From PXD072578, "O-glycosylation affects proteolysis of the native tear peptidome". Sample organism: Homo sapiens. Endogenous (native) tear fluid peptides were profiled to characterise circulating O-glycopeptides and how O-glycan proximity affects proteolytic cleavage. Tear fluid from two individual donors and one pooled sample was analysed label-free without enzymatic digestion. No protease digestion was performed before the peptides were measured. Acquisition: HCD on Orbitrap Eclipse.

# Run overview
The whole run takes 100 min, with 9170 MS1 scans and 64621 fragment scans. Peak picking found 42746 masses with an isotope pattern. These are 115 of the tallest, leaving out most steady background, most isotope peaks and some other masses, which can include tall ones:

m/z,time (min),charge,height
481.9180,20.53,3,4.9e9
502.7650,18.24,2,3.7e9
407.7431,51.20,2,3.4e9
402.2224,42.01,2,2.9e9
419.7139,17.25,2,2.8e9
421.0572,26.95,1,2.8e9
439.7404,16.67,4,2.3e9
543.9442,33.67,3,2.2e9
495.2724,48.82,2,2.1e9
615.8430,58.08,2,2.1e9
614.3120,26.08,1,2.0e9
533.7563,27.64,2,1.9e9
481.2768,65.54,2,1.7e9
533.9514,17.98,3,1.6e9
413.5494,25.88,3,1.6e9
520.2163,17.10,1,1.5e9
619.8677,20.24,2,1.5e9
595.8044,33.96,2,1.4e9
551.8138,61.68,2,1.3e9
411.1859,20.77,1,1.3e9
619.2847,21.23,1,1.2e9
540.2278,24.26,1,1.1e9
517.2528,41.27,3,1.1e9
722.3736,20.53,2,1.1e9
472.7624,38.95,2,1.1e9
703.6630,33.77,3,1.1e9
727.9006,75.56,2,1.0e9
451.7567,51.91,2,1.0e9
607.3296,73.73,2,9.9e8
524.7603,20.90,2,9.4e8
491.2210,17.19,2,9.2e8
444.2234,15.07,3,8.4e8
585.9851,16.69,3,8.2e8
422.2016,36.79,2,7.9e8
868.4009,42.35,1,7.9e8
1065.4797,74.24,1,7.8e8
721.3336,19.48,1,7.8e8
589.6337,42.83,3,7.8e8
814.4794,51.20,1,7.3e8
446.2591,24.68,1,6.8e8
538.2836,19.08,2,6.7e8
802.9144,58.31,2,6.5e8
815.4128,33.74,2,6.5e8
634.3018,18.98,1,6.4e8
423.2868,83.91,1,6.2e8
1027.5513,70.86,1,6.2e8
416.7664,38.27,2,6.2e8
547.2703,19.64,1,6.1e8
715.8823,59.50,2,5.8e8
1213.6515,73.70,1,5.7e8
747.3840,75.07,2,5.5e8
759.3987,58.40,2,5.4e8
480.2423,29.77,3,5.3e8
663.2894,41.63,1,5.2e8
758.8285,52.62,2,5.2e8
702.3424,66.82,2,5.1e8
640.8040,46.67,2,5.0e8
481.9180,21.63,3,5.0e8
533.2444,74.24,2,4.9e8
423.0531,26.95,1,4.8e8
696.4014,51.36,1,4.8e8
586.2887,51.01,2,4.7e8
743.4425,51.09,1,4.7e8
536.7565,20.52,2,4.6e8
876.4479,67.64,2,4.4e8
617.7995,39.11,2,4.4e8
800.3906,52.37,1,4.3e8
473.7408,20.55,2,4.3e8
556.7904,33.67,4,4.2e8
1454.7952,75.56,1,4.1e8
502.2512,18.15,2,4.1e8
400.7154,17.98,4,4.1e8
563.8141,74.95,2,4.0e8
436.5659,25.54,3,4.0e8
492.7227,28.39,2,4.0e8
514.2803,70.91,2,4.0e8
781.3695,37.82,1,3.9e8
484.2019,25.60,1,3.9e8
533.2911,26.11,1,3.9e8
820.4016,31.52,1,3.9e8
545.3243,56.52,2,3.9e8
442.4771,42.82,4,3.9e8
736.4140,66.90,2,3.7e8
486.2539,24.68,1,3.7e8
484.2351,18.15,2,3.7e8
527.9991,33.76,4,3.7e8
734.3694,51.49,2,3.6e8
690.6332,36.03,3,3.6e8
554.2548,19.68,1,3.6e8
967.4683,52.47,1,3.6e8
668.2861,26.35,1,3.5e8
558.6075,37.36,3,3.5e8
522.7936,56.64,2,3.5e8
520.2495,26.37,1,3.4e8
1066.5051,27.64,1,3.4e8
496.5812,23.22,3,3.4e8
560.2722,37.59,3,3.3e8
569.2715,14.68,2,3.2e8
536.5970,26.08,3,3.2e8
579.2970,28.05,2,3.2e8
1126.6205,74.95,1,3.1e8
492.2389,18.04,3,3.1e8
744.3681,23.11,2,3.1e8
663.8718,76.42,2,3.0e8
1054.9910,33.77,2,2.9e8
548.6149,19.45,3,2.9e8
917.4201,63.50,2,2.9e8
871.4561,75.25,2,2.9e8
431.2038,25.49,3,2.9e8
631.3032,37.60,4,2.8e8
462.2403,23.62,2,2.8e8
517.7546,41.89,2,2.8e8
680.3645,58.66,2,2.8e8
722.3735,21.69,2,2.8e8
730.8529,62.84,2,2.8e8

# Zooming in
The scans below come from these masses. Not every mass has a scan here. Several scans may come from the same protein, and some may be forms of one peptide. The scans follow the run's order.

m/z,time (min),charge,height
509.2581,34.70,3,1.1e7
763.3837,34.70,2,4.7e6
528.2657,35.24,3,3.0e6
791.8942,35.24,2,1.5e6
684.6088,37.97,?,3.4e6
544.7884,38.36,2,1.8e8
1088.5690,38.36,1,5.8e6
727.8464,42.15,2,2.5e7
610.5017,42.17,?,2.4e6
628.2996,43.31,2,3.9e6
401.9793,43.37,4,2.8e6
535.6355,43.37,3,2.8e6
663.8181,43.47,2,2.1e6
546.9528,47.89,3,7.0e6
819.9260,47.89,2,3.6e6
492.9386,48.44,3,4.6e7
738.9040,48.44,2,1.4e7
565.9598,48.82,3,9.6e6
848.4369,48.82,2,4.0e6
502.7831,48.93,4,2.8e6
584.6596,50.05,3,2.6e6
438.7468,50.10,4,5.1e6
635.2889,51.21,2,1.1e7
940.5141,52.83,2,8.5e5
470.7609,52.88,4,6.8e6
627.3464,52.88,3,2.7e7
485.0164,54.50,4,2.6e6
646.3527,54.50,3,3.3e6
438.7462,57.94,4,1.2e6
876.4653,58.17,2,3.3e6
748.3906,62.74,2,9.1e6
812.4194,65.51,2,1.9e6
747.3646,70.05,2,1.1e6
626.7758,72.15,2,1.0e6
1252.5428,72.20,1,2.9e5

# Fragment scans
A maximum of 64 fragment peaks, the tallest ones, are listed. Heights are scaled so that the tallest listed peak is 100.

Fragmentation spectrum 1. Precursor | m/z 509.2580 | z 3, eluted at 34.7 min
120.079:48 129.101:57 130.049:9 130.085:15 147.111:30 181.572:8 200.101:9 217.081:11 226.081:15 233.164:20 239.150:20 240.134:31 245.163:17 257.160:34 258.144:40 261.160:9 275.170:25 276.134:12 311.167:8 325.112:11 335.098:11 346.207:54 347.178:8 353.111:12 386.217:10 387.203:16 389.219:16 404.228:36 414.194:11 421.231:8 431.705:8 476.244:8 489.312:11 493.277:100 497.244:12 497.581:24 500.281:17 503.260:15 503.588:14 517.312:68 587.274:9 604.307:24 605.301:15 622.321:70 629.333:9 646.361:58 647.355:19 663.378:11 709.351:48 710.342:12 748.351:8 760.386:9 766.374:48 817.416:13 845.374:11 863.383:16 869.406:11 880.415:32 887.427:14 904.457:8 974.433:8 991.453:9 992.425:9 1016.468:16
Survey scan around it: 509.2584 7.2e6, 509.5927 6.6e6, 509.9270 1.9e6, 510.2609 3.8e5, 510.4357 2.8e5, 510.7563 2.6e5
Possible sequences:
1. KQFIENGSEFAQK (high)
What each peak is: 147.111 y1 | 275.170 y2 | 346.207 y3 | 493.277 y4 | 622.321 y5 | 709.351 y6 | 766.374 y7 | 880.415 y8 | 257.160 b2 | 404.228 b3 | 517.312 b4 | 646.361 b5 | 817.416 b7 | 904.457 b8 | 129.101 y1-18 | 130.085 y1-17 | 258.144 y2-17 | 476.244 y4-17 | 604.307 y5-18 | 748.351 y7-18 | 863.383 y8-17 | 431.705 y8-18(2+) | 991.453 y9-18 | 992.425 y9-17 | 239.150 b2-18 | 240.134 b2-17 | 120.079 b2-18(2+) | 386.217 b3-18 | 387.203 b3-17 | 500.281 b4-17 | 629.333 b5-17 | 887.427 b8-17 | 1016.468 b9-17 | 503.260 precursor-18(3+) | 503.588 precursor-17(3+) | 200.101 int. AQ | 217.081 int. SE | 233.164 int. FI-28 | 261.160 int. FI | 276.134 int. QF | 389.219 int. QFI

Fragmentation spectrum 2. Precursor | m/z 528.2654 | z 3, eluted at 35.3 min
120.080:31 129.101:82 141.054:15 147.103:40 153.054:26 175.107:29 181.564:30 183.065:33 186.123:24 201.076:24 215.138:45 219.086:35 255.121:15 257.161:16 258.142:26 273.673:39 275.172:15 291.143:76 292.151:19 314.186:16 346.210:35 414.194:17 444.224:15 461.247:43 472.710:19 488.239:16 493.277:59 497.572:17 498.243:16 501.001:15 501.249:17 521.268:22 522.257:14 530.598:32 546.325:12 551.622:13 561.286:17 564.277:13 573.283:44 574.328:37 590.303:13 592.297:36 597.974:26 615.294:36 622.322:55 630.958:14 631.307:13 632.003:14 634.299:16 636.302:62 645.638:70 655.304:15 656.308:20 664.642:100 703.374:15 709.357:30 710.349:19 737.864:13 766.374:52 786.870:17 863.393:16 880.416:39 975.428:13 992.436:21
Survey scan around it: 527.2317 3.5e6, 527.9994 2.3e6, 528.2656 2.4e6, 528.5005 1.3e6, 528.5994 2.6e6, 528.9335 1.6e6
Against scan 1, this peptide measures about 57.02 Da heavier. The peaks in common include that scan's y2, y3, y4, y5, y6, y7 and y8. Moved by the same mass: scan 1's b2 to 314.186 (b3 here), b3 to 461.247 (b4 here), b4 to 574.328 (b5 here), b5 to 703.374 (b6 here).
Possible sequences:
1. GKQFIENGSEFAQK (high)
What each peak is: 275.172 y2 | 346.210 y3 | 493.277 y4 | 622.322 y5 | 709.357 y6 | 766.374 y7 | 880.416 y8 | 186.123 b2 | 314.186 b3 | 461.247 b4 | 574.328 b5 | 703.374 b6 | 129.101 y1-18 | 257.161 y2-18 | 258.142 y2-17 | 863.393 y8-17 | 992.436 y9-17 | 444.224 b4-17 | 522.257 precursor-18(3+) | 120.080 imm F

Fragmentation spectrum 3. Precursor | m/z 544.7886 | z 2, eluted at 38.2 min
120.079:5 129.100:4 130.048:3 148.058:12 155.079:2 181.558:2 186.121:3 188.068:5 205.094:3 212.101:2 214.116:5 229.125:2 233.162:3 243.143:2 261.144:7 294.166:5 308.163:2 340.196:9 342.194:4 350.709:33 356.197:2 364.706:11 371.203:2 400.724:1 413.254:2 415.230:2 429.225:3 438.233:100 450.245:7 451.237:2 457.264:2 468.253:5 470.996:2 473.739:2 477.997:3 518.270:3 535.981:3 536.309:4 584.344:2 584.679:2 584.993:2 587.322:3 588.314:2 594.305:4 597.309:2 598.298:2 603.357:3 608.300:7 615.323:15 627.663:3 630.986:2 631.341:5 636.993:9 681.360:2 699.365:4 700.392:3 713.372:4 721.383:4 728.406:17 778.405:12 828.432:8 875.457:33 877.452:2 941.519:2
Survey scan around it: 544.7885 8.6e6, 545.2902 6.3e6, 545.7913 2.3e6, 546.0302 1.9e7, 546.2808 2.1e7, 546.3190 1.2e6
Possible sequences:
1. GGVPGGKQFIE (high)
What each peak is: 148.058 y1 | 261.144 y2 | 721.383 y6 | 778.405 y7 | 875.457 y8 | 438.233 y8(2+) | 214.116 b3 | 681.360 b8 | 828.432 b9 | 941.519 b10 | 130.048 y1-18 | 429.225 y8-18(2+) | 186.121 a3 | 155.079 int. PG | 212.101 int. PGG | 243.143 int. GGK | 340.196 int. PGGK | 371.203 int. GGKQ | 468.253 int. PGGKQ | 615.323 int. PGGKQF | 120.079 imm F

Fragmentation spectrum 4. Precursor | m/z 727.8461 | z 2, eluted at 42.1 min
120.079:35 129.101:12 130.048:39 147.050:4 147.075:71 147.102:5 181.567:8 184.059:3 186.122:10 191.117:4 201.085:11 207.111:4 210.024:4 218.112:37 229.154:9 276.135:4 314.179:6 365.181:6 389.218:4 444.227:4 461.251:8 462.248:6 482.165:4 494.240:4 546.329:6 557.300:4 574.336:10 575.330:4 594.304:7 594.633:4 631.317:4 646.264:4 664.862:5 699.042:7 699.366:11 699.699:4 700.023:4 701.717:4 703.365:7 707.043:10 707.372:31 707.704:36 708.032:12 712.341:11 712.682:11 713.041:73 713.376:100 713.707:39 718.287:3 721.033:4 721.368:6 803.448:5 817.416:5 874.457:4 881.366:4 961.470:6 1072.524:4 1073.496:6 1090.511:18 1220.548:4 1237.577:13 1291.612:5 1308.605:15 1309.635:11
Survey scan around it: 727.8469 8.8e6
Relative to scan 2, the neutral mass is about 128.10 Da lighter. The peaks in common include that scan's b2, b3, b4, b5 and b6. Shifted by that mass: scan 2's y2 to 147.075 (y1 here), y3 to 218.112 (y2 here), y4 to 365.181 (y3 here).
Possible sequences:
1. GKQFIENGSEFAQ (high)
What each peak is: 147.075 y1 | 218.112 y2 | 365.181 y3 | 881.366 y8 | 186.122 b2 | 314.179 b3 | 461.251 b4 | 574.336 b5 | 703.365 b6 | 817.416 b7 | 874.457 b8 | 961.470 b9 | 1090.511 b10 | 1237.577 b11 | 1308.605 b12 | 130.048 y1-17 | 201.085 y2-17 | 444.227 b4-17 | 557.300 b5-17 | 1072.524 b10-18 | 1073.496 b10-17 | 1220.548 b11-17 | 1291.612 b12-17 | 276.135 int. QF | 389.218 int. QFI | 120.079 imm F

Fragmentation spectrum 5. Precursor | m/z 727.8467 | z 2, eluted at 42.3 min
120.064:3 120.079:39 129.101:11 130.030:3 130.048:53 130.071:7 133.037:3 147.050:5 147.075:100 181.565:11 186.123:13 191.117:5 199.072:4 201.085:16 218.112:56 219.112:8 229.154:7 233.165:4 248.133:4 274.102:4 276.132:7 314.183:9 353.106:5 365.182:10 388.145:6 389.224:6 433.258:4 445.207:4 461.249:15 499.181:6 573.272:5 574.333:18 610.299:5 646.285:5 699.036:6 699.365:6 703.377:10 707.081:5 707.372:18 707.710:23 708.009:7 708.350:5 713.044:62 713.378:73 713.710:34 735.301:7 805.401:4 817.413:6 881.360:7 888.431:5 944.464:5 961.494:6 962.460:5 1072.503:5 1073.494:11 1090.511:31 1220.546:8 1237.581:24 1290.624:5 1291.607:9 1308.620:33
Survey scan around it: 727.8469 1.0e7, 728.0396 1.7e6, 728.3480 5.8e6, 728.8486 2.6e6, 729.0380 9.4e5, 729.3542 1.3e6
The same precursor as scan 4 and at about the same time. The peaks in common include that scan's b7, b10, b11, b12, y1, y2, y3 and y8.
Possible sequences:
1. GKQFIENGSEFAQ (high)
What each peak is: 147.075 y1 | 218.112 y2 | 365.182 y3 | 881.360 y8 | 186.123 b2 | 314.183 b3 | 461.249 b4 | 574.333 b5 | 703.377 b6 | 817.413 b7 | 1090.511 b10 | 1237.581 b11 | 1308.620 b12 | 130.048 y1-17 | 201.085 y2-17 | 735.301 y7-17 | 1072.503 b10-18 | 1073.494 b10-17 | 1220.546 b11-17 | 1290.624 b12-18 | 1291.607 b12-17 | 433.258 a4 | 191.117 int. FA-28 | 219.112 int. FA | 274.102 int. GSE | 276.132 int. QF | 388.145 int. ENGS | 120.079 imm F

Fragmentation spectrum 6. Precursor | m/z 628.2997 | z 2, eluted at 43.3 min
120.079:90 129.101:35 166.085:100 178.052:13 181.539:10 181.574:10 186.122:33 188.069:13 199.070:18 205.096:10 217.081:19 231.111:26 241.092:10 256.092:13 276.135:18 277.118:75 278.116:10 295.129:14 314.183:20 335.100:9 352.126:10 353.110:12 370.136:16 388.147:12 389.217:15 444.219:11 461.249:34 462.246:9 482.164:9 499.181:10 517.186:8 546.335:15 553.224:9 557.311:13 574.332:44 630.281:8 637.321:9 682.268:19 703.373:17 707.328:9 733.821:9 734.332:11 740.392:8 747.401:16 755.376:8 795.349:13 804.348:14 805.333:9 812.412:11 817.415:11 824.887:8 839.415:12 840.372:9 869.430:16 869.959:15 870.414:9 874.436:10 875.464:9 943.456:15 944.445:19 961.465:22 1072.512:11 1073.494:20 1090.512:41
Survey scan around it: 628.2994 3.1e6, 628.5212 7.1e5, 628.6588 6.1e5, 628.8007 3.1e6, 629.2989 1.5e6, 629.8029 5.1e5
Against scan 4, this peptide measures about 199.09 Da lighter. Recurring here: that scan's b2, b3, b4, b5, b6, b7, b9 and b10. Shifted by that mass: that scan's y3 to 166.085 (y1 here), y8 to 682.268 (y6 here).
Possible sequences:
1. GKQFIENGSEF (high)
What each peak is: 166.085 y1 | 295.129 y2 | 553.224 y5 | 682.268 y6 | 795.349 y7 | 186.122 b2 | 314.183 b3 | 461.249 b4 | 574.332 b5 | 703.373 b6 | 817.415 b7 | 874.436 b8 | 961.465 b9 | 1090.512 b10 | 277.118 y2-18 | 444.219 b4-17 | 557.311 b5-17 | 943.456 b9-18 | 944.445 b9-17 | 1072.512 b10-18 | 1073.494 b10-17 | 546.335 a5 | 199.070 int. SE-18 | 217.081 int. SE | 276.135 int. QF | 388.147 int. ENGS | 389.217 int. QFI | 120.079 imm F

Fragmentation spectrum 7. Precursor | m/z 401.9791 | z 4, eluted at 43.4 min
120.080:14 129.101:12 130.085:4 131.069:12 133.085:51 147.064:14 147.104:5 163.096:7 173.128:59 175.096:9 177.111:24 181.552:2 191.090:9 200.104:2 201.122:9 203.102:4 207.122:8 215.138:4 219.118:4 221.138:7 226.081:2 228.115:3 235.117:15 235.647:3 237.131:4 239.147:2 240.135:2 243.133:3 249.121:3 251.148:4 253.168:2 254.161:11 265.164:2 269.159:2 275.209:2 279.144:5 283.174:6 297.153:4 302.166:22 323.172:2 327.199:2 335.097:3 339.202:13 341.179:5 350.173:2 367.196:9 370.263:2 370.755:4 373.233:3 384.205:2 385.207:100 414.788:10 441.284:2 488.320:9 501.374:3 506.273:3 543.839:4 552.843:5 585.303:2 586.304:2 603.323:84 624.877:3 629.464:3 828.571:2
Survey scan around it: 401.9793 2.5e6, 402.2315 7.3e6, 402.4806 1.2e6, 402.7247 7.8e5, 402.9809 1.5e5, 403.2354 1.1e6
Possible sequences:
1. IENGSEFAQKLLKK (fairly high)
What each peak is: 275.209 y2 | 501.374 y4 | 629.464 y5 | 828.571 y7 | 414.788 y7(2+) | 488.320 y8(2+) | 552.843 y9(2+) | 624.877 y11(2+) | 243.133 b2 | 129.101 y1-18 | 130.085 y1-17 | 370.755 y6-17(2+) | 543.839 y9-18(2+) | 215.138 a2 | 120.080 imm F

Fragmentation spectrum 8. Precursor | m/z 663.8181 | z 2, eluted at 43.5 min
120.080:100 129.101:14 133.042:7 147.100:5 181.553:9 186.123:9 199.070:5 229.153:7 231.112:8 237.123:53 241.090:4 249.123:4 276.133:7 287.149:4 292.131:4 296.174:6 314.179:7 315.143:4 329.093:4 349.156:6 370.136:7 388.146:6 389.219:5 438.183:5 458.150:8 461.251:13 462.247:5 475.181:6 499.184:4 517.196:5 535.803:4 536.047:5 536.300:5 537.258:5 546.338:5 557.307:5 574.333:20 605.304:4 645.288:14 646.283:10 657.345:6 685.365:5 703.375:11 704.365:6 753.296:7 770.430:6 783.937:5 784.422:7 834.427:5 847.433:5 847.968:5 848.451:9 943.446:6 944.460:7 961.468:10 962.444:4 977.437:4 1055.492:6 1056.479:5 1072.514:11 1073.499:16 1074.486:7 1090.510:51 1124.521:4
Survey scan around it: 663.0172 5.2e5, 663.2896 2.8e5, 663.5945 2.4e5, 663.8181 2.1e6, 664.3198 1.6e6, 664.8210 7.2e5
Relative to scan 6, the neutral mass is about 71.04 Da heavier. Shared peaks include that scan's b2, b3, b4, b5, b6, b9 and b10. Shifted by that mass: that scan's y1 to 237.123 (y2 here), y6 to 753.296 (y7 here).
Possible sequences:
1. GKQFIENGSEFA (high)
What each peak is: 237.123 y2 | 753.296 y7 | 186.123 b2 | 314.179 b3 | 461.251 b4 | 574.333 b5 | 703.375 b6 | 961.468 b9 | 1090.510 b10 | 296.174 b3-18 | 557.307 b5-17 | 685.365 b6-18 | 546.338 a5 | 276.133 int. QF | 388.146 int. ENGS | 389.219 int. QFI | 120.080 imm F

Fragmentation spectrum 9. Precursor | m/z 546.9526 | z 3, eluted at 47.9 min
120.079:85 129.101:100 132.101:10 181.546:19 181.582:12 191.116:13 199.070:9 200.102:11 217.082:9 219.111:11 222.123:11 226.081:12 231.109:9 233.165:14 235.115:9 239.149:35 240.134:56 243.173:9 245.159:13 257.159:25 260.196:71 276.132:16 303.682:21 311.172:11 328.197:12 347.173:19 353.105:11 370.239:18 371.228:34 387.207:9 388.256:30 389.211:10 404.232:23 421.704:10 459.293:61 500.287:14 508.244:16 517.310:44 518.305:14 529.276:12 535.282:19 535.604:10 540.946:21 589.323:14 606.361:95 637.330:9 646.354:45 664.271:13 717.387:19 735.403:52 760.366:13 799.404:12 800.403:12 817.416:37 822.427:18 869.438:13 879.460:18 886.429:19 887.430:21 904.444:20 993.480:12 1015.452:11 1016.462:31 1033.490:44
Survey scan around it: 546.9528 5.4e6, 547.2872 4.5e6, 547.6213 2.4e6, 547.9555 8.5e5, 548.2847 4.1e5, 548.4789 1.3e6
Against scan 1, the neutral mass is about 113.08 Da heavier. Recurring here: that scan's b2, b3, b4, b5, b7 and b8. Shifted by that mass: scan 1's y1 to 260.196 (y2 here), y2 to 388.256 (y3 here), y3 to 459.293 (y4 here), y4 to 606.361 (y5 here), y5 to 735.403 (y6 here).
Possible sequences:
1. KQFIENGSEFAQKL (high)
What each peak is: 132.101 y1 | 260.196 y2 | 388.256 y3 | 459.293 y4 | 606.361 y5 | 303.682 y5(2+) | 735.403 y6 | 822.427 y7 | 879.460 y8 | 257.159 b2 | 404.232 b3 | 517.310 b4 | 646.354 b5 | 817.416 b7 | 904.444 b8 | 1033.490 b9 | 243.173 y2-17 | 371.228 y3-17 | 589.323 y5-17 | 717.387 y6-18 | 239.149 b2-18 | 240.134 b2-17 | 120.079 b2-18(2+) | 387.207 b3-17 | 500.287 b4-17 | 799.404 b7-18 | 800.403 b7-17 | 886.429 b8-18 | 887.430 b8-17 | 1016.462 b9-17 | 508.244 b9-18(2+) | 540.946 precursor-18(3+) | 191.116 int. FA-28 | 199.070 int. SE-18 | 200.102 int. AQ | 217.082 int. SE | 219.111 int. FA | 276.132 int. QF | 328.197 int. AQK

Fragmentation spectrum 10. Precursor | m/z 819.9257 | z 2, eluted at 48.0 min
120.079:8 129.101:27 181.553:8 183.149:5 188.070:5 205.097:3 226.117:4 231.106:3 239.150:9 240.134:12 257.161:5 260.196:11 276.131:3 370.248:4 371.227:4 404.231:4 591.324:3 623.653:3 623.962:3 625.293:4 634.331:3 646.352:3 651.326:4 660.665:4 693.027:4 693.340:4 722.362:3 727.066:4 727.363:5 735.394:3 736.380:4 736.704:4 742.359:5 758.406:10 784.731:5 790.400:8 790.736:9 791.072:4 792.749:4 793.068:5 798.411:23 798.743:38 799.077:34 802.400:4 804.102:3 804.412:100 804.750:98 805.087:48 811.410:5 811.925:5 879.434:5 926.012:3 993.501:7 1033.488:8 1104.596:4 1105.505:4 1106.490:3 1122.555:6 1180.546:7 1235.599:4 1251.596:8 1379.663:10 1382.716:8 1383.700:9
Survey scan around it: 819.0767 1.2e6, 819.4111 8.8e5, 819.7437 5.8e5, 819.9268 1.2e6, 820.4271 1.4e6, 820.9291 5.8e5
Same neutral mass as scan 9, at another charge and at about the same time. Shared peaks include that scan's b2, b3, b5, b9, y2 and y6.
Possible sequences:
1. KQFIENGSEFAQKL (high)
What each peak is: 260.196 y2 | 735.394 y6 | 993.501 y9 | 1122.555 y10 | 1382.716 y12 | 257.161 b2 | 404.231 b3 | 646.352 b5 | 1033.488 b9 | 1180.546 b10 | 1251.596 b11 | 1379.663 b12 | 371.227 y3-17 | 804.412 y7-18 | 1105.505 y10-17 | 239.150 b2-18 | 240.134 b2-17 | 811.410 precursor-17(2+) | 120.079 imm F

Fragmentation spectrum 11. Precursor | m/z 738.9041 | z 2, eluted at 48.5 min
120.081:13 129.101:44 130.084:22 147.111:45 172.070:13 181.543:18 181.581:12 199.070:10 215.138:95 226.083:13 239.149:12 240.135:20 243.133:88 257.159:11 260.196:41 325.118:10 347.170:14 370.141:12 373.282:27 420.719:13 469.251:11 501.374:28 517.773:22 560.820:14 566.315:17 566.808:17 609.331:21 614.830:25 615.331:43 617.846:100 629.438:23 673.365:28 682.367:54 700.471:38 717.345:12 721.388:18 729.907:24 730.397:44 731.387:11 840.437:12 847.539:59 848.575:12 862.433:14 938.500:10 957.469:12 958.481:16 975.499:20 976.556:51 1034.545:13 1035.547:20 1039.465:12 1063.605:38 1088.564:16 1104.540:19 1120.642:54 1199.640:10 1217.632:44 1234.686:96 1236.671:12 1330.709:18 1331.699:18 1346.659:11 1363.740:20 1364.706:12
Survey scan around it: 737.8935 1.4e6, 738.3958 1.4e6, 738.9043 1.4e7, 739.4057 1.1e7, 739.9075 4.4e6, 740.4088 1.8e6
Compared with scan 7, this peptide measures about 128.09 Da lighter. The peaks in common include that scan's b2. Moved by the same mass, divided by the ion's charge: scan 7's y2 to 147.111 (y1 here), y4 to 373.282 (y3 here), y5 to 501.374 (y4 here), y7 to 700.471 (y6 here), y11(2+) to 560.820 (y10(2+) here).
Possible sequences:
1. IENGSEFAQKLLK (high)
What each peak is: 147.111 y1 | 260.196 y2 | 373.282 y3 | 501.374 y4 | 629.438 y5 | 700.471 y6 | 847.539 y7 | 1063.605 y9 | 1120.642 y10 | 560.820 y10(2+) | 1234.686 y11 | 617.846 y11(2+) | 1363.740 y12 | 682.367 y12(2+) | 243.133 b2 | 1104.540 b10 | 1217.632 b11 | 1330.709 b12 | 130.084 y1-17 | 609.331 y11-17(2+) | 673.365 y12-18(2+) | 215.138 a2 | 729.907 precursor-18(2+) | 730.397 precursor-17(2+) | 347.170 int. FAQ | 120.081 imm F

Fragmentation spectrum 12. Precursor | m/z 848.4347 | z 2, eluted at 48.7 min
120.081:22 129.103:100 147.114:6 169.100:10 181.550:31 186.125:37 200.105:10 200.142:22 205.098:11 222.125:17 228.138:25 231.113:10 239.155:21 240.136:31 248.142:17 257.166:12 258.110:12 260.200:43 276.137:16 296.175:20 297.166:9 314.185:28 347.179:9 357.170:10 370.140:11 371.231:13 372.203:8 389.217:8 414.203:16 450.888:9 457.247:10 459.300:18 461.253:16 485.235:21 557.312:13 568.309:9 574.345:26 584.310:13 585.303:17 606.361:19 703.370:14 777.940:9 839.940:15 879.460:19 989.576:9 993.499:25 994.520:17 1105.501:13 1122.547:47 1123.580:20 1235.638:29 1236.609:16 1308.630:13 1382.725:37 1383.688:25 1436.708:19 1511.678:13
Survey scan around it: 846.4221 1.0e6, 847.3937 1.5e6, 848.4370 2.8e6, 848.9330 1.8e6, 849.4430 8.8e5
Against scan 10, this peptide measures about 57.02 Da heavier. The peaks in common include that scan's y2, y9, y10 and y12. Moved by the same mass: that scan's b2 to 314.185 (b3 here), b3 to 461.253 (b4 here), b5 to 703.370 (b6 here), b11 to 1308.630 (b12 here), b12 to 1436.708 (b13 here).
Possible sequences:
1. GKQFIENGSEFAQKL (high)
What each peak is: 260.200 y2 | 459.300 y4 | 606.361 y5 | 879.460 y8 | 993.499 y9 | 1122.547 y10 | 1235.638 y11 | 1382.725 y12 | 186.125 b2 | 314.185 b3 | 461.253 b4 | 574.345 b5 | 703.370 b6 | 1308.630 b12 | 1436.708 b13 | 371.231 y3-17 | 1105.501 y10-17 | 169.100 b2-17 | 296.175 b3-18 | 557.312 b5-17 | 839.940 precursor-17(2+) | 200.105 int. AQ | 248.142 int. QF-28 | 276.137 int. QF | 414.203 int. IENG | 120.081 imm F

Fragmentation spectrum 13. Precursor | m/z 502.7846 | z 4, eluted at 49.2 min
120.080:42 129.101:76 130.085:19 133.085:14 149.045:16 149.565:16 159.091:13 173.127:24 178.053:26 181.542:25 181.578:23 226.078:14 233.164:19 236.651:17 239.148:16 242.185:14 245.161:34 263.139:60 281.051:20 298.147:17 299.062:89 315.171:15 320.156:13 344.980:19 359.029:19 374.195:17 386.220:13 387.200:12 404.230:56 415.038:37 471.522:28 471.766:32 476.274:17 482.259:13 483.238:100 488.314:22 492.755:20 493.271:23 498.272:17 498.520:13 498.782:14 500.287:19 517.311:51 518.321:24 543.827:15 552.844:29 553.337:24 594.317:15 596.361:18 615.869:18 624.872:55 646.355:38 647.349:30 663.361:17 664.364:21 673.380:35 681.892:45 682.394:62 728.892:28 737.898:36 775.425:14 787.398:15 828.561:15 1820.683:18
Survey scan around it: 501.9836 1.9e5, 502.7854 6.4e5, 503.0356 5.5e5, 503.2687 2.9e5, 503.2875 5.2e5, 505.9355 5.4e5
Compared with scan 9, this peptide measures about 369.27 Da heavier. The peaks in common include that scan's b3, b4 and b5. Moved by the same mass, divided by the ion's charge: scan 9's y4 to 828.561 (y7 here), y5(2+) to 488.314 (y8(2+) here).
Possible sequences:
1. KQFIENGSEFAQKLLKK (high)
What each peak is: 828.561 y7 | 488.314 y8(2+) | 552.844 y9(2+) | 596.361 y10(2+) | 624.872 y11(2+) | 681.892 y12(2+) | 404.230 b3 | 517.311 b4 | 646.355 b5 | 129.101 y1-18 | 130.085 y1-17 | 543.827 y9-18(2+) | 615.869 y11-18(2+) | 673.380 y12-17(2+) | 737.898 y13-17(2+) | 239.148 b2-18 | 120.080 b2-18(2+) | 386.220 b3-18 | 387.200 b3-17 | 500.287 b4-17 | 315.171 b5-17(2+) | 498.520 precursor-17(4+) | 682.394 y12(2+) 13C

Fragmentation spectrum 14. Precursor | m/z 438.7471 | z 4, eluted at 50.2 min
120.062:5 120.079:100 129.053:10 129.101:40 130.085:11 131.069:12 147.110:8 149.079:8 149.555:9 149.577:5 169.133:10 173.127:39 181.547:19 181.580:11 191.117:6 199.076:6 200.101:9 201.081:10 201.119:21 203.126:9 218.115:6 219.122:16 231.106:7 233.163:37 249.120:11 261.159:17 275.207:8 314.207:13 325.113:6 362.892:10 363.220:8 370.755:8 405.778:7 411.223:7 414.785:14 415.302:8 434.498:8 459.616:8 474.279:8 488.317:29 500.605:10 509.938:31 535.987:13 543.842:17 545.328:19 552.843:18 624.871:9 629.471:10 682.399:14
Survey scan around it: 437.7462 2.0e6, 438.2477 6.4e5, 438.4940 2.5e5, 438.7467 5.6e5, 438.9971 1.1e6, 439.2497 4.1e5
Compared with scan 7, this peptide measures about 147.07 Da heavier. The peaks in common include scan 7's y2, y5, y7(2+), y8(2+), y9(2+) and y11(2+).
Possible sequences:
1. FIENGSEFAQKLLKK (high)
What each peak is: 147.110 y1 | 275.207 y2 | 629.471 y5 | 414.785 y7(2+) | 488.317 y8(2+) | 552.843 y9(2+) | 624.871 y11(2+) | 261.159 b2 | 129.101 y1-18 | 130.085 y1-17 | 370.755 y6-17(2+) | 543.842 y9-18(2+) | 233.163 a2 | 434.498 precursor-17(4+) | 200.101 int. AQ | 120.079 imm F

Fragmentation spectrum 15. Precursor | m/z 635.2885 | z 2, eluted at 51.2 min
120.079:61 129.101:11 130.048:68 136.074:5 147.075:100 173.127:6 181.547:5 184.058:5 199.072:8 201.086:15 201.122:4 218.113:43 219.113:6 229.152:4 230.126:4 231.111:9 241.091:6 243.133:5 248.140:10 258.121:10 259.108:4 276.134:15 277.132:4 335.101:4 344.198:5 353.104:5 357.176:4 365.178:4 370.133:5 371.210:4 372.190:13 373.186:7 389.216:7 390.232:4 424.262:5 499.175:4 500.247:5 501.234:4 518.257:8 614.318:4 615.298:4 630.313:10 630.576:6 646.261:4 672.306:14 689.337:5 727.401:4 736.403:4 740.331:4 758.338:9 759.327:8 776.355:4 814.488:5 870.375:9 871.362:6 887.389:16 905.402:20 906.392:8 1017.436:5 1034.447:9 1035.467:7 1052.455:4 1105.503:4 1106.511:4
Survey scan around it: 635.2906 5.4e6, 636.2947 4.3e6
Against scan 4, the neutral mass is about 185.12 Da lighter. The peaks in common include that scan's y1, y2 and y3. Moved by the same mass: that scan's b4 to 276.134 (b2 here), b5 to 389.216 (b3 here), b6 to 518.257 (b4 here), b8 to 689.337 (b6 here), b9 to 776.355 (b7 here).
Possible sequences:
1. QFIENGSEFAQ (high)
What each peak is: 147.075 y1 | 218.113 y2 | 365.178 y3 | 276.134 b2 | 389.216 b3 | 518.257 b4 | 689.337 b6 | 776.355 b7 | 905.402 b8 | 1052.455 b9 | 130.048 y1-17 | 201.086 y2-17 | 258.121 b2-18 | 259.108 b2-17 | 371.210 b3-18 | 372.190 b3-17 | 500.247 b4-18 | 501.234 b4-17 | 672.306 b6-17 | 758.338 b7-18 | 759.327 b7-17 | 887.389 b8-18 | 1034.447 b9-18 | 1105.503 b10-18 | 248.140 a2 | 219.113 int. FA | 243.133 int. IE | 357.176 int. IEN | 120.079 imm F | 1106.511 b10-18 13C

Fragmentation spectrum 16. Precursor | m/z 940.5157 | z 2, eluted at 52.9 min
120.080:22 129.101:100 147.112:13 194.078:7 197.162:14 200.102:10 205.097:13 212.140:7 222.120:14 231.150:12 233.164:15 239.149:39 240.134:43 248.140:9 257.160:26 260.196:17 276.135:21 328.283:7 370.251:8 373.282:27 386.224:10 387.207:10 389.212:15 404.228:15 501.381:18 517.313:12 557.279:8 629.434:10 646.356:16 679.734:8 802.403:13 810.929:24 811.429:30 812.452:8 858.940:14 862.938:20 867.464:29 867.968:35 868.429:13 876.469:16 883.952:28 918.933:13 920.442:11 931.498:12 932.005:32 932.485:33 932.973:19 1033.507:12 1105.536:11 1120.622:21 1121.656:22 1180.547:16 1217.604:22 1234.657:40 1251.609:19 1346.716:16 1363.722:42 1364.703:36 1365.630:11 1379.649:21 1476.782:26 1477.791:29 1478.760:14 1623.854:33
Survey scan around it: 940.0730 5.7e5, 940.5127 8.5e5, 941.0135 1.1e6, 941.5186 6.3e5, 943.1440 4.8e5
Against scan 13, the neutral mass is about 128.09 Da lighter. Shared peaks include scan 13's b3, b4 and b5.
Possible sequences:
1. KQFIENGSEFAQKLLK (high)
What each peak is: 147.112 y1 | 260.196 y2 | 373.282 y3 | 501.381 y4 | 629.434 y5 | 1120.622 y10 | 1234.657 y11 | 1363.722 y12 | 1476.782 y13 | 1623.854 y14 | 812.452 y14(2+) | 876.469 y15(2+) | 257.160 b2 | 404.228 b3 | 517.313 b4 | 646.356 b5 | 1033.507 b9 | 1180.547 b10 | 1251.609 b11 | 1379.649 b12 | 810.929 b14(2+) | 867.464 b15(2+) | 129.101 y1-18 | 1346.716 y12-17 | 867.968 y15-17(2+) | 239.149 b2-18 | 240.134 b2-17 | 386.224 b3-18 | 387.207 b3-17 | 802.403 b14-17(2+) | 858.940 b15-17(2+) | 931.498 precursor-18(2+) | 932.005 precursor-17(2+) | 200.102 int. AQ | 248.140 int. QF-28 | 276.135 int. QF | 120.080 imm F | 811.429 b14(2+) 13C | 1477.791 y13 13C

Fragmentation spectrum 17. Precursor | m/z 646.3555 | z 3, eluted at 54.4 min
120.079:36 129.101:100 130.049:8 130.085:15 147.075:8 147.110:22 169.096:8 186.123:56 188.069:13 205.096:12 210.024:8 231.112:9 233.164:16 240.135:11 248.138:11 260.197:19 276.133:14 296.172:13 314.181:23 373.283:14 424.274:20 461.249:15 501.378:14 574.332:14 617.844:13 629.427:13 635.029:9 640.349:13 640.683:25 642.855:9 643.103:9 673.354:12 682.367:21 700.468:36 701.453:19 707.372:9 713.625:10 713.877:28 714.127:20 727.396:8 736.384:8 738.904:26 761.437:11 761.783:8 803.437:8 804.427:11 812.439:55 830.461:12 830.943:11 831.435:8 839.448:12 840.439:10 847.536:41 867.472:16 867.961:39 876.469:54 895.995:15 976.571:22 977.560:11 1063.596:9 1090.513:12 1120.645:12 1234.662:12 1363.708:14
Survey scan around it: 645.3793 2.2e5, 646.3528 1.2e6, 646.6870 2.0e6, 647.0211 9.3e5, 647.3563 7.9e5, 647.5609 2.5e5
Against scan 16, this peptide measures about 57.03 Da heavier. The peaks in common include scan 16's y3, y4, y5, y10, y11, y12, y14(2+) and y15(2+). Moved by the same mass, divided by the ion's charge: scan 16's b2 to 314.181 (b3 here), b3 to 461.249 (b4 here), b4 to 574.332 (b5 here), b9 to 1090.513 (b10 here), b14(2+) to 839.448 (b15(2+) here).
Possible sequences:
1. GKQFIENGSEFAQKLLK (high)
What each peak is: 147.110 y1 | 260.197 y2 | 373.283 y3 | 501.378 y4 | 629.427 y5 | 700.468 y6 | 847.536 y7 | 424.274 y7(2+) | 976.571 y8 | 1063.596 y9 | 1120.645 y10 | 1234.662 y11 | 617.844 y11(2+) | 1363.708 y12 | 682.367 y12(2+) | 738.904 y13(2+) | 812.439 y14(2+) | 876.469 y15(2+) | 186.123 b2 | 314.181 b3 | 461.249 b4 | 574.332 b5 | 1090.513 b10 | 839.448 b15(2+) | 129.101 y1-18 | 130.085 y1-17 | 673.354 y12-18(2+) | 803.437 y14-18(2+) | 867.472 y15-18(2+) | 867.961 y15-17(2+) | 169.096 b2-17 | 296.172 b3-18 | 640.349 precursor-18(3+) | 640.683 precursor-17(3+) | 248.138 int. QF-28 | 276.133 int. QF | 120.079 imm F

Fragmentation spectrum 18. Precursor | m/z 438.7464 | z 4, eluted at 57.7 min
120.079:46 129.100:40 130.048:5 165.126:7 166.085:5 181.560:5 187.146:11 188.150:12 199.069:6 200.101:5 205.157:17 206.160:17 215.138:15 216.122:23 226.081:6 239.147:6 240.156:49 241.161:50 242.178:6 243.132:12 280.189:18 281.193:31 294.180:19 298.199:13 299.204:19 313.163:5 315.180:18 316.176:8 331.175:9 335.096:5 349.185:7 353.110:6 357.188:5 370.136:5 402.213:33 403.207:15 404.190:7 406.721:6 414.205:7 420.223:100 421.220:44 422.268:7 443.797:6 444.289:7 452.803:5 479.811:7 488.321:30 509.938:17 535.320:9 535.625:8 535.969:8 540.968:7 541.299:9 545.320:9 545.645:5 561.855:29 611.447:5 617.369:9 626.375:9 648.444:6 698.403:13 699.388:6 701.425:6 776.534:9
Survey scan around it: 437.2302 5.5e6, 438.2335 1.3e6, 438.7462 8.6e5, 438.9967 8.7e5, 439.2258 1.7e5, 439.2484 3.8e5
Against scan 7, the neutral mass is about 147.07 Da heavier. The peaks in common include scan 7's b2. Moved by the same mass, divided by the ion's charge: scan 7's y2 to 422.268 (y3 here), y4 to 648.444 (y5 here), y5 to 776.534 (y6 here), y7(2+) to 488.321 (y8(2+) here), y8(2+) to 561.855 (y9(2+) here).
Possible sequences:
1. IENGSEFAQKLLKKF (high)
What each peak is: 166.085 y1 | 294.180 y2 | 422.268 y3 | 648.444 y5 | 776.534 y6 | 452.803 y7(2+) | 488.321 y8(2+) | 561.855 y9(2+) | 626.375 y10(2+) | 698.403 y12(2+) | 243.132 b2 | 414.205 b4 | 444.289 y7-17(2+) | 479.811 y8-17(2+) | 617.369 y10-18(2+) | 215.138 a2 | 120.079 imm F

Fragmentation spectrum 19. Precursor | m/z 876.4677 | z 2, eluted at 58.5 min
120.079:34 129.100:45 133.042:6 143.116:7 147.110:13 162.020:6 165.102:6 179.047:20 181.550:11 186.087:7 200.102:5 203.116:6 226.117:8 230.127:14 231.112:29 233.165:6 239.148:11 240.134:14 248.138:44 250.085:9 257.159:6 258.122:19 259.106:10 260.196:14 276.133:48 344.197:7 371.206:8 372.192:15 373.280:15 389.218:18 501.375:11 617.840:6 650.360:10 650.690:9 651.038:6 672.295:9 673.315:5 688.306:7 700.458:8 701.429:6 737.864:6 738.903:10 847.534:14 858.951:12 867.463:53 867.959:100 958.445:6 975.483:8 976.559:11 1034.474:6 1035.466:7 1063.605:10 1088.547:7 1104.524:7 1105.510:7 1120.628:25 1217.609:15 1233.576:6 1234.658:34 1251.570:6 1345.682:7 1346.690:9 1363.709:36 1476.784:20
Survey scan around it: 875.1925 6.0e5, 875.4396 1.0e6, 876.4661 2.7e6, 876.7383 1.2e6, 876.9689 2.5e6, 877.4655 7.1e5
Compared with scan 16, the neutral mass is about 128.10 Da lighter. Recurring here: scan 16's y1, y2, y3, y4, y10, y11, y12 and y13. Moved by the same mass: that scan's b3 to 276.133 (b2 here), b4 to 389.218 (b3 here), b12 to 1251.570 (b11 here).
Possible sequences:
1. QFIENGSEFAQKLLK (high)
What each peak is: 147.110 y1 | 260.196 y2 | 373.280 y3 | 501.375 y4 | 700.458 y6 | 847.534 y7 | 976.559 y8 | 1063.605 y9 | 1120.628 y10 | 1234.658 y11 | 617.840 y11(2+) | 1363.709 y12 | 1476.784 y13 | 738.903 y13(2+) | 276.133 b2 | 389.218 b3 | 1251.570 b11 | 129.100 y1-18 | 1345.682 y12-18 | 1346.690 y12-17 | 258.122 b2-18 | 259.106 b2-17 | 371.206 b3-18 | 372.192 b3-17 | 672.295 b6-17 | 1105.510 b10-18 | 737.864 b13-18(2+) | 248.138 a2 | 867.463 precursor-18(2+) | 867.959 precursor-17(2+) | 200.102 int. AQ | 257.159 int. QK | 120.079 imm F

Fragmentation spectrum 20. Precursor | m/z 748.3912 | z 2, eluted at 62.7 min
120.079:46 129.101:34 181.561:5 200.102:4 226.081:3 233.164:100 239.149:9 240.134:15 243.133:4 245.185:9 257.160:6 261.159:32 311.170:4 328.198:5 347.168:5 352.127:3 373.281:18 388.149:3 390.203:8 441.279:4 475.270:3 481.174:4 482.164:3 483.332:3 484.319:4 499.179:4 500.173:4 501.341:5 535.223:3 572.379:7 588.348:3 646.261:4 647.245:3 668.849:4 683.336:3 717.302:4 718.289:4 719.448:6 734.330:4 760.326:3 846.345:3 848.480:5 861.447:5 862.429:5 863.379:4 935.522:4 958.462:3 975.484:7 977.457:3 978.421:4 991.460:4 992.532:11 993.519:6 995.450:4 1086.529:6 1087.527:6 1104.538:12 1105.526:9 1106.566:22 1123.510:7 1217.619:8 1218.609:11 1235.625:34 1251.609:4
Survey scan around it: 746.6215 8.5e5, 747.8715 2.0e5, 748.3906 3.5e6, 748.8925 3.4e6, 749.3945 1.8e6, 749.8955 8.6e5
Possible sequences:
1. FIENGSEFAQKLL (high)
What each peak is: 245.185 y2 | 373.281 y3 | 501.341 y4 | 572.379 y5 | 719.448 y6 | 848.480 y7 | 935.522 y8 | 992.532 y9 | 1235.625 y11 | 261.159 b2 | 390.203 b3 | 995.450 b9 | 1123.510 b10 | 1251.609 b11 | 483.332 y4-18 | 484.319 y4-17 | 1217.619 y11-18 | 1218.609 y11-17 | 760.326 b7-17 | 978.421 b9-17 | 233.164 a2 | 200.102 int. AQ | 243.133 int. IE | 257.160 int. QK | 328.198 int. AQK | 388.149 int. ENGS | 475.270 int. FAQK | 120.079 imm F

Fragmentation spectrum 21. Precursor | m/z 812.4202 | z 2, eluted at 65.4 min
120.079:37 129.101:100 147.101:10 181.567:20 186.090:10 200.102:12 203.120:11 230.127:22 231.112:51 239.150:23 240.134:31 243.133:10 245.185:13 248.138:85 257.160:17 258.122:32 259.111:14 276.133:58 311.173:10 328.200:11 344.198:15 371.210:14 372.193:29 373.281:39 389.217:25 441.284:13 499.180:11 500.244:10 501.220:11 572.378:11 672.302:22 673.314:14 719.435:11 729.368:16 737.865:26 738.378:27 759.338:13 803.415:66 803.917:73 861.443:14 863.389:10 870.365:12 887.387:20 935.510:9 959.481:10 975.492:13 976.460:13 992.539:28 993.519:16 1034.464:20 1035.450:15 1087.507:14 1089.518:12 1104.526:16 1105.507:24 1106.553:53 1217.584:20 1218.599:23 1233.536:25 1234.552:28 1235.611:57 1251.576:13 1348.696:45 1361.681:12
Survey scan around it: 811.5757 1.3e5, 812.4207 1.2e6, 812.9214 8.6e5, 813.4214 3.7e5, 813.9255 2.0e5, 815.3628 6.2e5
Against scan 20, this peptide measures about 128.06 Da heavier. The peaks in common include that scan's y2, y3, y5, y6, y8, y9 and y11. Shifted by that mass: that scan's b2 to 389.217 (b3 here), b10 to 1251.576 (b11 here).
Possible sequences:
1. QFIENGSEFAQKLL (high)
What each peak is: 245.185 y2 | 373.281 y3 | 572.378 y5 | 719.435 y6 | 935.510 y8 | 992.539 y9 | 1235.611 y11 | 1348.696 y12 | 276.133 b2 | 389.217 b3 | 1251.576 b11 | 1218.599 y11-17 | 258.122 b2-18 | 259.111 b2-17 | 371.210 b3-18 | 372.193 b3-17 | 500.244 b4-18 | 672.302 b6-17 | 759.338 b7-17 | 887.387 b8-18 | 1034.464 b9-18 | 1035.450 b9-17 | 1105.507 b10-18 | 1233.536 b11-18 | 1234.552 b11-17 | 737.865 b13-18(2+) | 248.138 a2 | 803.415 precursor-18(2+) | 803.917 precursor-17(2+) | 200.102 int. AQ | 243.133 int. IE | 257.160 int. QK | 120.079 imm F

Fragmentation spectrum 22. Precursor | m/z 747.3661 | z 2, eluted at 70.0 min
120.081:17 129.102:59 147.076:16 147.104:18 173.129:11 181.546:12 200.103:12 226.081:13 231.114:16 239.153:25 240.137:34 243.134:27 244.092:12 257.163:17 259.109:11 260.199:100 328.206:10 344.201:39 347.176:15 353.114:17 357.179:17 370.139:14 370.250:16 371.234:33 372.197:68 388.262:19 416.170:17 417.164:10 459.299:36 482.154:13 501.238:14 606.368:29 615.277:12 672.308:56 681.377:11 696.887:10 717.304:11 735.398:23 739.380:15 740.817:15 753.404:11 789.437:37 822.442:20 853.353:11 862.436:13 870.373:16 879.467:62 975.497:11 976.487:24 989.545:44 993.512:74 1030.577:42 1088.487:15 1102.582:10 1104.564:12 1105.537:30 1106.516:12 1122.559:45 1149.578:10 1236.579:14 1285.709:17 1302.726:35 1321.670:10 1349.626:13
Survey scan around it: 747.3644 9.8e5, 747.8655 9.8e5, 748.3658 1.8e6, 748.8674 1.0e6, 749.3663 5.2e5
Against scan 9, the neutral mass is about 145.12 Da lighter. Shared peaks include that scan's y2, y3, y4, y5, y6, y7 and y8. Moved by the same mass: that scan's b3 to 259.109 (b2 here), b4 to 372.197 (b3 here), b5 to 501.238 (b4 here), b7 to 672.308 (b6 here).
Possible sequences:
1. [-17.0265]-QFIENGSEFAQKL (high)
What each peak is: 260.199 y2 | 388.262 y3 | 459.299 y4 | 606.368 y5 | 735.398 y6 | 822.442 y7 | 879.467 y8 | 993.512 y9 | 1122.559 y10 | 259.109 b2 | 372.197 b3 | 501.238 b4 | 615.277 b5 | 672.308 b6 | 370.250 y3-18 | 371.234 y3-17 | 862.436 y8-17 | 975.497 y9-18 | 976.487 y9-17 | 1104.564 y10-18 | 1105.537 y10-17 | 870.373 b8-18 | 1088.487 b10-18 | 231.114 a2 | 344.201 a3 | 257.163 int. QK | 347.176 int. FAQ | 357.179 int. IEN | 120.081 imm F

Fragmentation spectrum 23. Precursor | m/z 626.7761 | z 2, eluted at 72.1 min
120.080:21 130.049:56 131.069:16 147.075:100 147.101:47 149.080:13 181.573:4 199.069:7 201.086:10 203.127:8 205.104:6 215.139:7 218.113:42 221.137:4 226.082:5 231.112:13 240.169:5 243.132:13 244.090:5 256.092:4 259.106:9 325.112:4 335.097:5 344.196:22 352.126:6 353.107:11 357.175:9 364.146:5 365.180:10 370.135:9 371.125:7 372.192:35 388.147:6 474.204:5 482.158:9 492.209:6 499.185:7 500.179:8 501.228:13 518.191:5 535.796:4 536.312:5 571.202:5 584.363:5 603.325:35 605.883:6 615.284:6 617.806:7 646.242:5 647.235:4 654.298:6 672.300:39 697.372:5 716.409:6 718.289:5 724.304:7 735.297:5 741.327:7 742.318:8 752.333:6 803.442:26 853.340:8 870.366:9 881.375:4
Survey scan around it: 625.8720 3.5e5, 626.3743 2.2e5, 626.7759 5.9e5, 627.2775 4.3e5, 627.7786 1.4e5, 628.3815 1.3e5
Relative to scan 15, the neutral mass is about 17.02 Da lighter. Shared peaks include scan 15's y1, y2 and y3. Moved by the same mass: scan 15's b2 to 259.106, b3 to 372.192, b4 to 501.228, b6 to 672.300.
Possible sequences:
1. [-17.0265]-QFIENGSEFAQ (high)
What each peak is: 147.075 y1 | 218.113 y2 | 365.180 y3 | 752.333 y7 | 881.375 y8 | 259.106 b2 | 372.192 b3 | 501.228 b4 | 615.284 b5 | 672.300 b6 | 130.049 y1-17 | 201.086 y2-17 | 735.297 y7-17 | 654.298 b6-18 | 741.327 b7-18 | 742.318 b7-17 | 870.366 b8-18 | 231.112 a2 | 344.196 a3 | 215.139 int. IE-28 | 226.082 int. EN-18 | 243.132 int. IE | 244.090 int. EN | 357.175 int. IEN | 388.147 int. ENGS | 120.080 imm F

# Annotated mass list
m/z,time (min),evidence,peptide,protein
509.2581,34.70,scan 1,KQFIENGSEFAQK,LACRT
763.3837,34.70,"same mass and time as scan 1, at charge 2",KQFIENGSEFAQK,LACRT
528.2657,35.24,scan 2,GKQFIENGSEFAQK,LACRT
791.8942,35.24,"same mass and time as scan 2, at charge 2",GKQFIENGSEFAQK,LACRT
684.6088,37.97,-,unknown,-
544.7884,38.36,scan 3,GGVPGGKQFIE,LACRT
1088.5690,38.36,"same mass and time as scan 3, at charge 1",GGVPGGKQFIE,LACRT
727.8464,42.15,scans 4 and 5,GKQFIENGSEFAQ,LACRT
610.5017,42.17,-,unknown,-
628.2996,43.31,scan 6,GKQFIENGSEF,LACRT
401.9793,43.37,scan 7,IENGSEFAQKLLKK,LACRT
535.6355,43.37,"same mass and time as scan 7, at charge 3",IENGSEFAQKLLKK,LACRT
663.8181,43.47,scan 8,GKQFIENGSEFA,LACRT
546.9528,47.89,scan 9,KQFIENGSEFAQKL,LACRT
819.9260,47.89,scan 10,KQFIENGSEFAQKL,LACRT
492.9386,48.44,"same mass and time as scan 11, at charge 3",IENGSEFAQKLLK,LACRT
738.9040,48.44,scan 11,IENGSEFAQKLLK,LACRT
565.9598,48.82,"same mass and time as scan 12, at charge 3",GKQFIENGSEFAQKL,LACRT
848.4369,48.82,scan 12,GKQFIENGSEFAQKL,LACRT
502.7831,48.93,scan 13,KQFIENGSEFAQKLLKK,LACRT
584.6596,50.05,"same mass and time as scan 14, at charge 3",FIENGSEFAQKLLKK,LACRT
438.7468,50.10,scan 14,FIENGSEFAQKLLKK,LACRT
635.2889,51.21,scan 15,QFIENGSEFAQ,LACRT
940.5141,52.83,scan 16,KQFIENGSEFAQKLLK,LACRT
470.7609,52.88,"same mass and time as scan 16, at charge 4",KQFIENGSEFAQKLLK,LACRT
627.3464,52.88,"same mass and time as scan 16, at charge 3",KQFIENGSEFAQKLLK,LACRT
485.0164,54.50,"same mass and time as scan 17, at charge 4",GKQFIENGSEFAQKLLK,LACRT
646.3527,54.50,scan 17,GKQFIENGSEFAQKLLK,LACRT
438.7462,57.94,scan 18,IENGSEFAQKLLKKF,LACRT
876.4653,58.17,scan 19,QFIENGSEFAQKLLK,LACRT
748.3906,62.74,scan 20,FIENGSEFAQKLL,LACRT
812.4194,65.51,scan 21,QFIENGSEFAQKLL,LACRT
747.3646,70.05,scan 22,[-17.0265]-QFIENGSEFAQKL,LACRT
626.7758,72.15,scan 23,[-17.0265]-QFIENGSEFAQ,LACRT
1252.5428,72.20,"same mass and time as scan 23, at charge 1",[-17.0265]-QFIENGSEFAQ,LACRT

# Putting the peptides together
- Scans 1, 2, 3, 4, 5, 6, 7, 8, 9, 10, 11, 12, 13, 14, 15, 16, 17, 18, 19, 20, 21, 22 and 23: 20 peptides of Extracellular glycoprotein lacritin (LACRT, Q9GZZ8). These scans cover residues 108-131 of its 138 residues.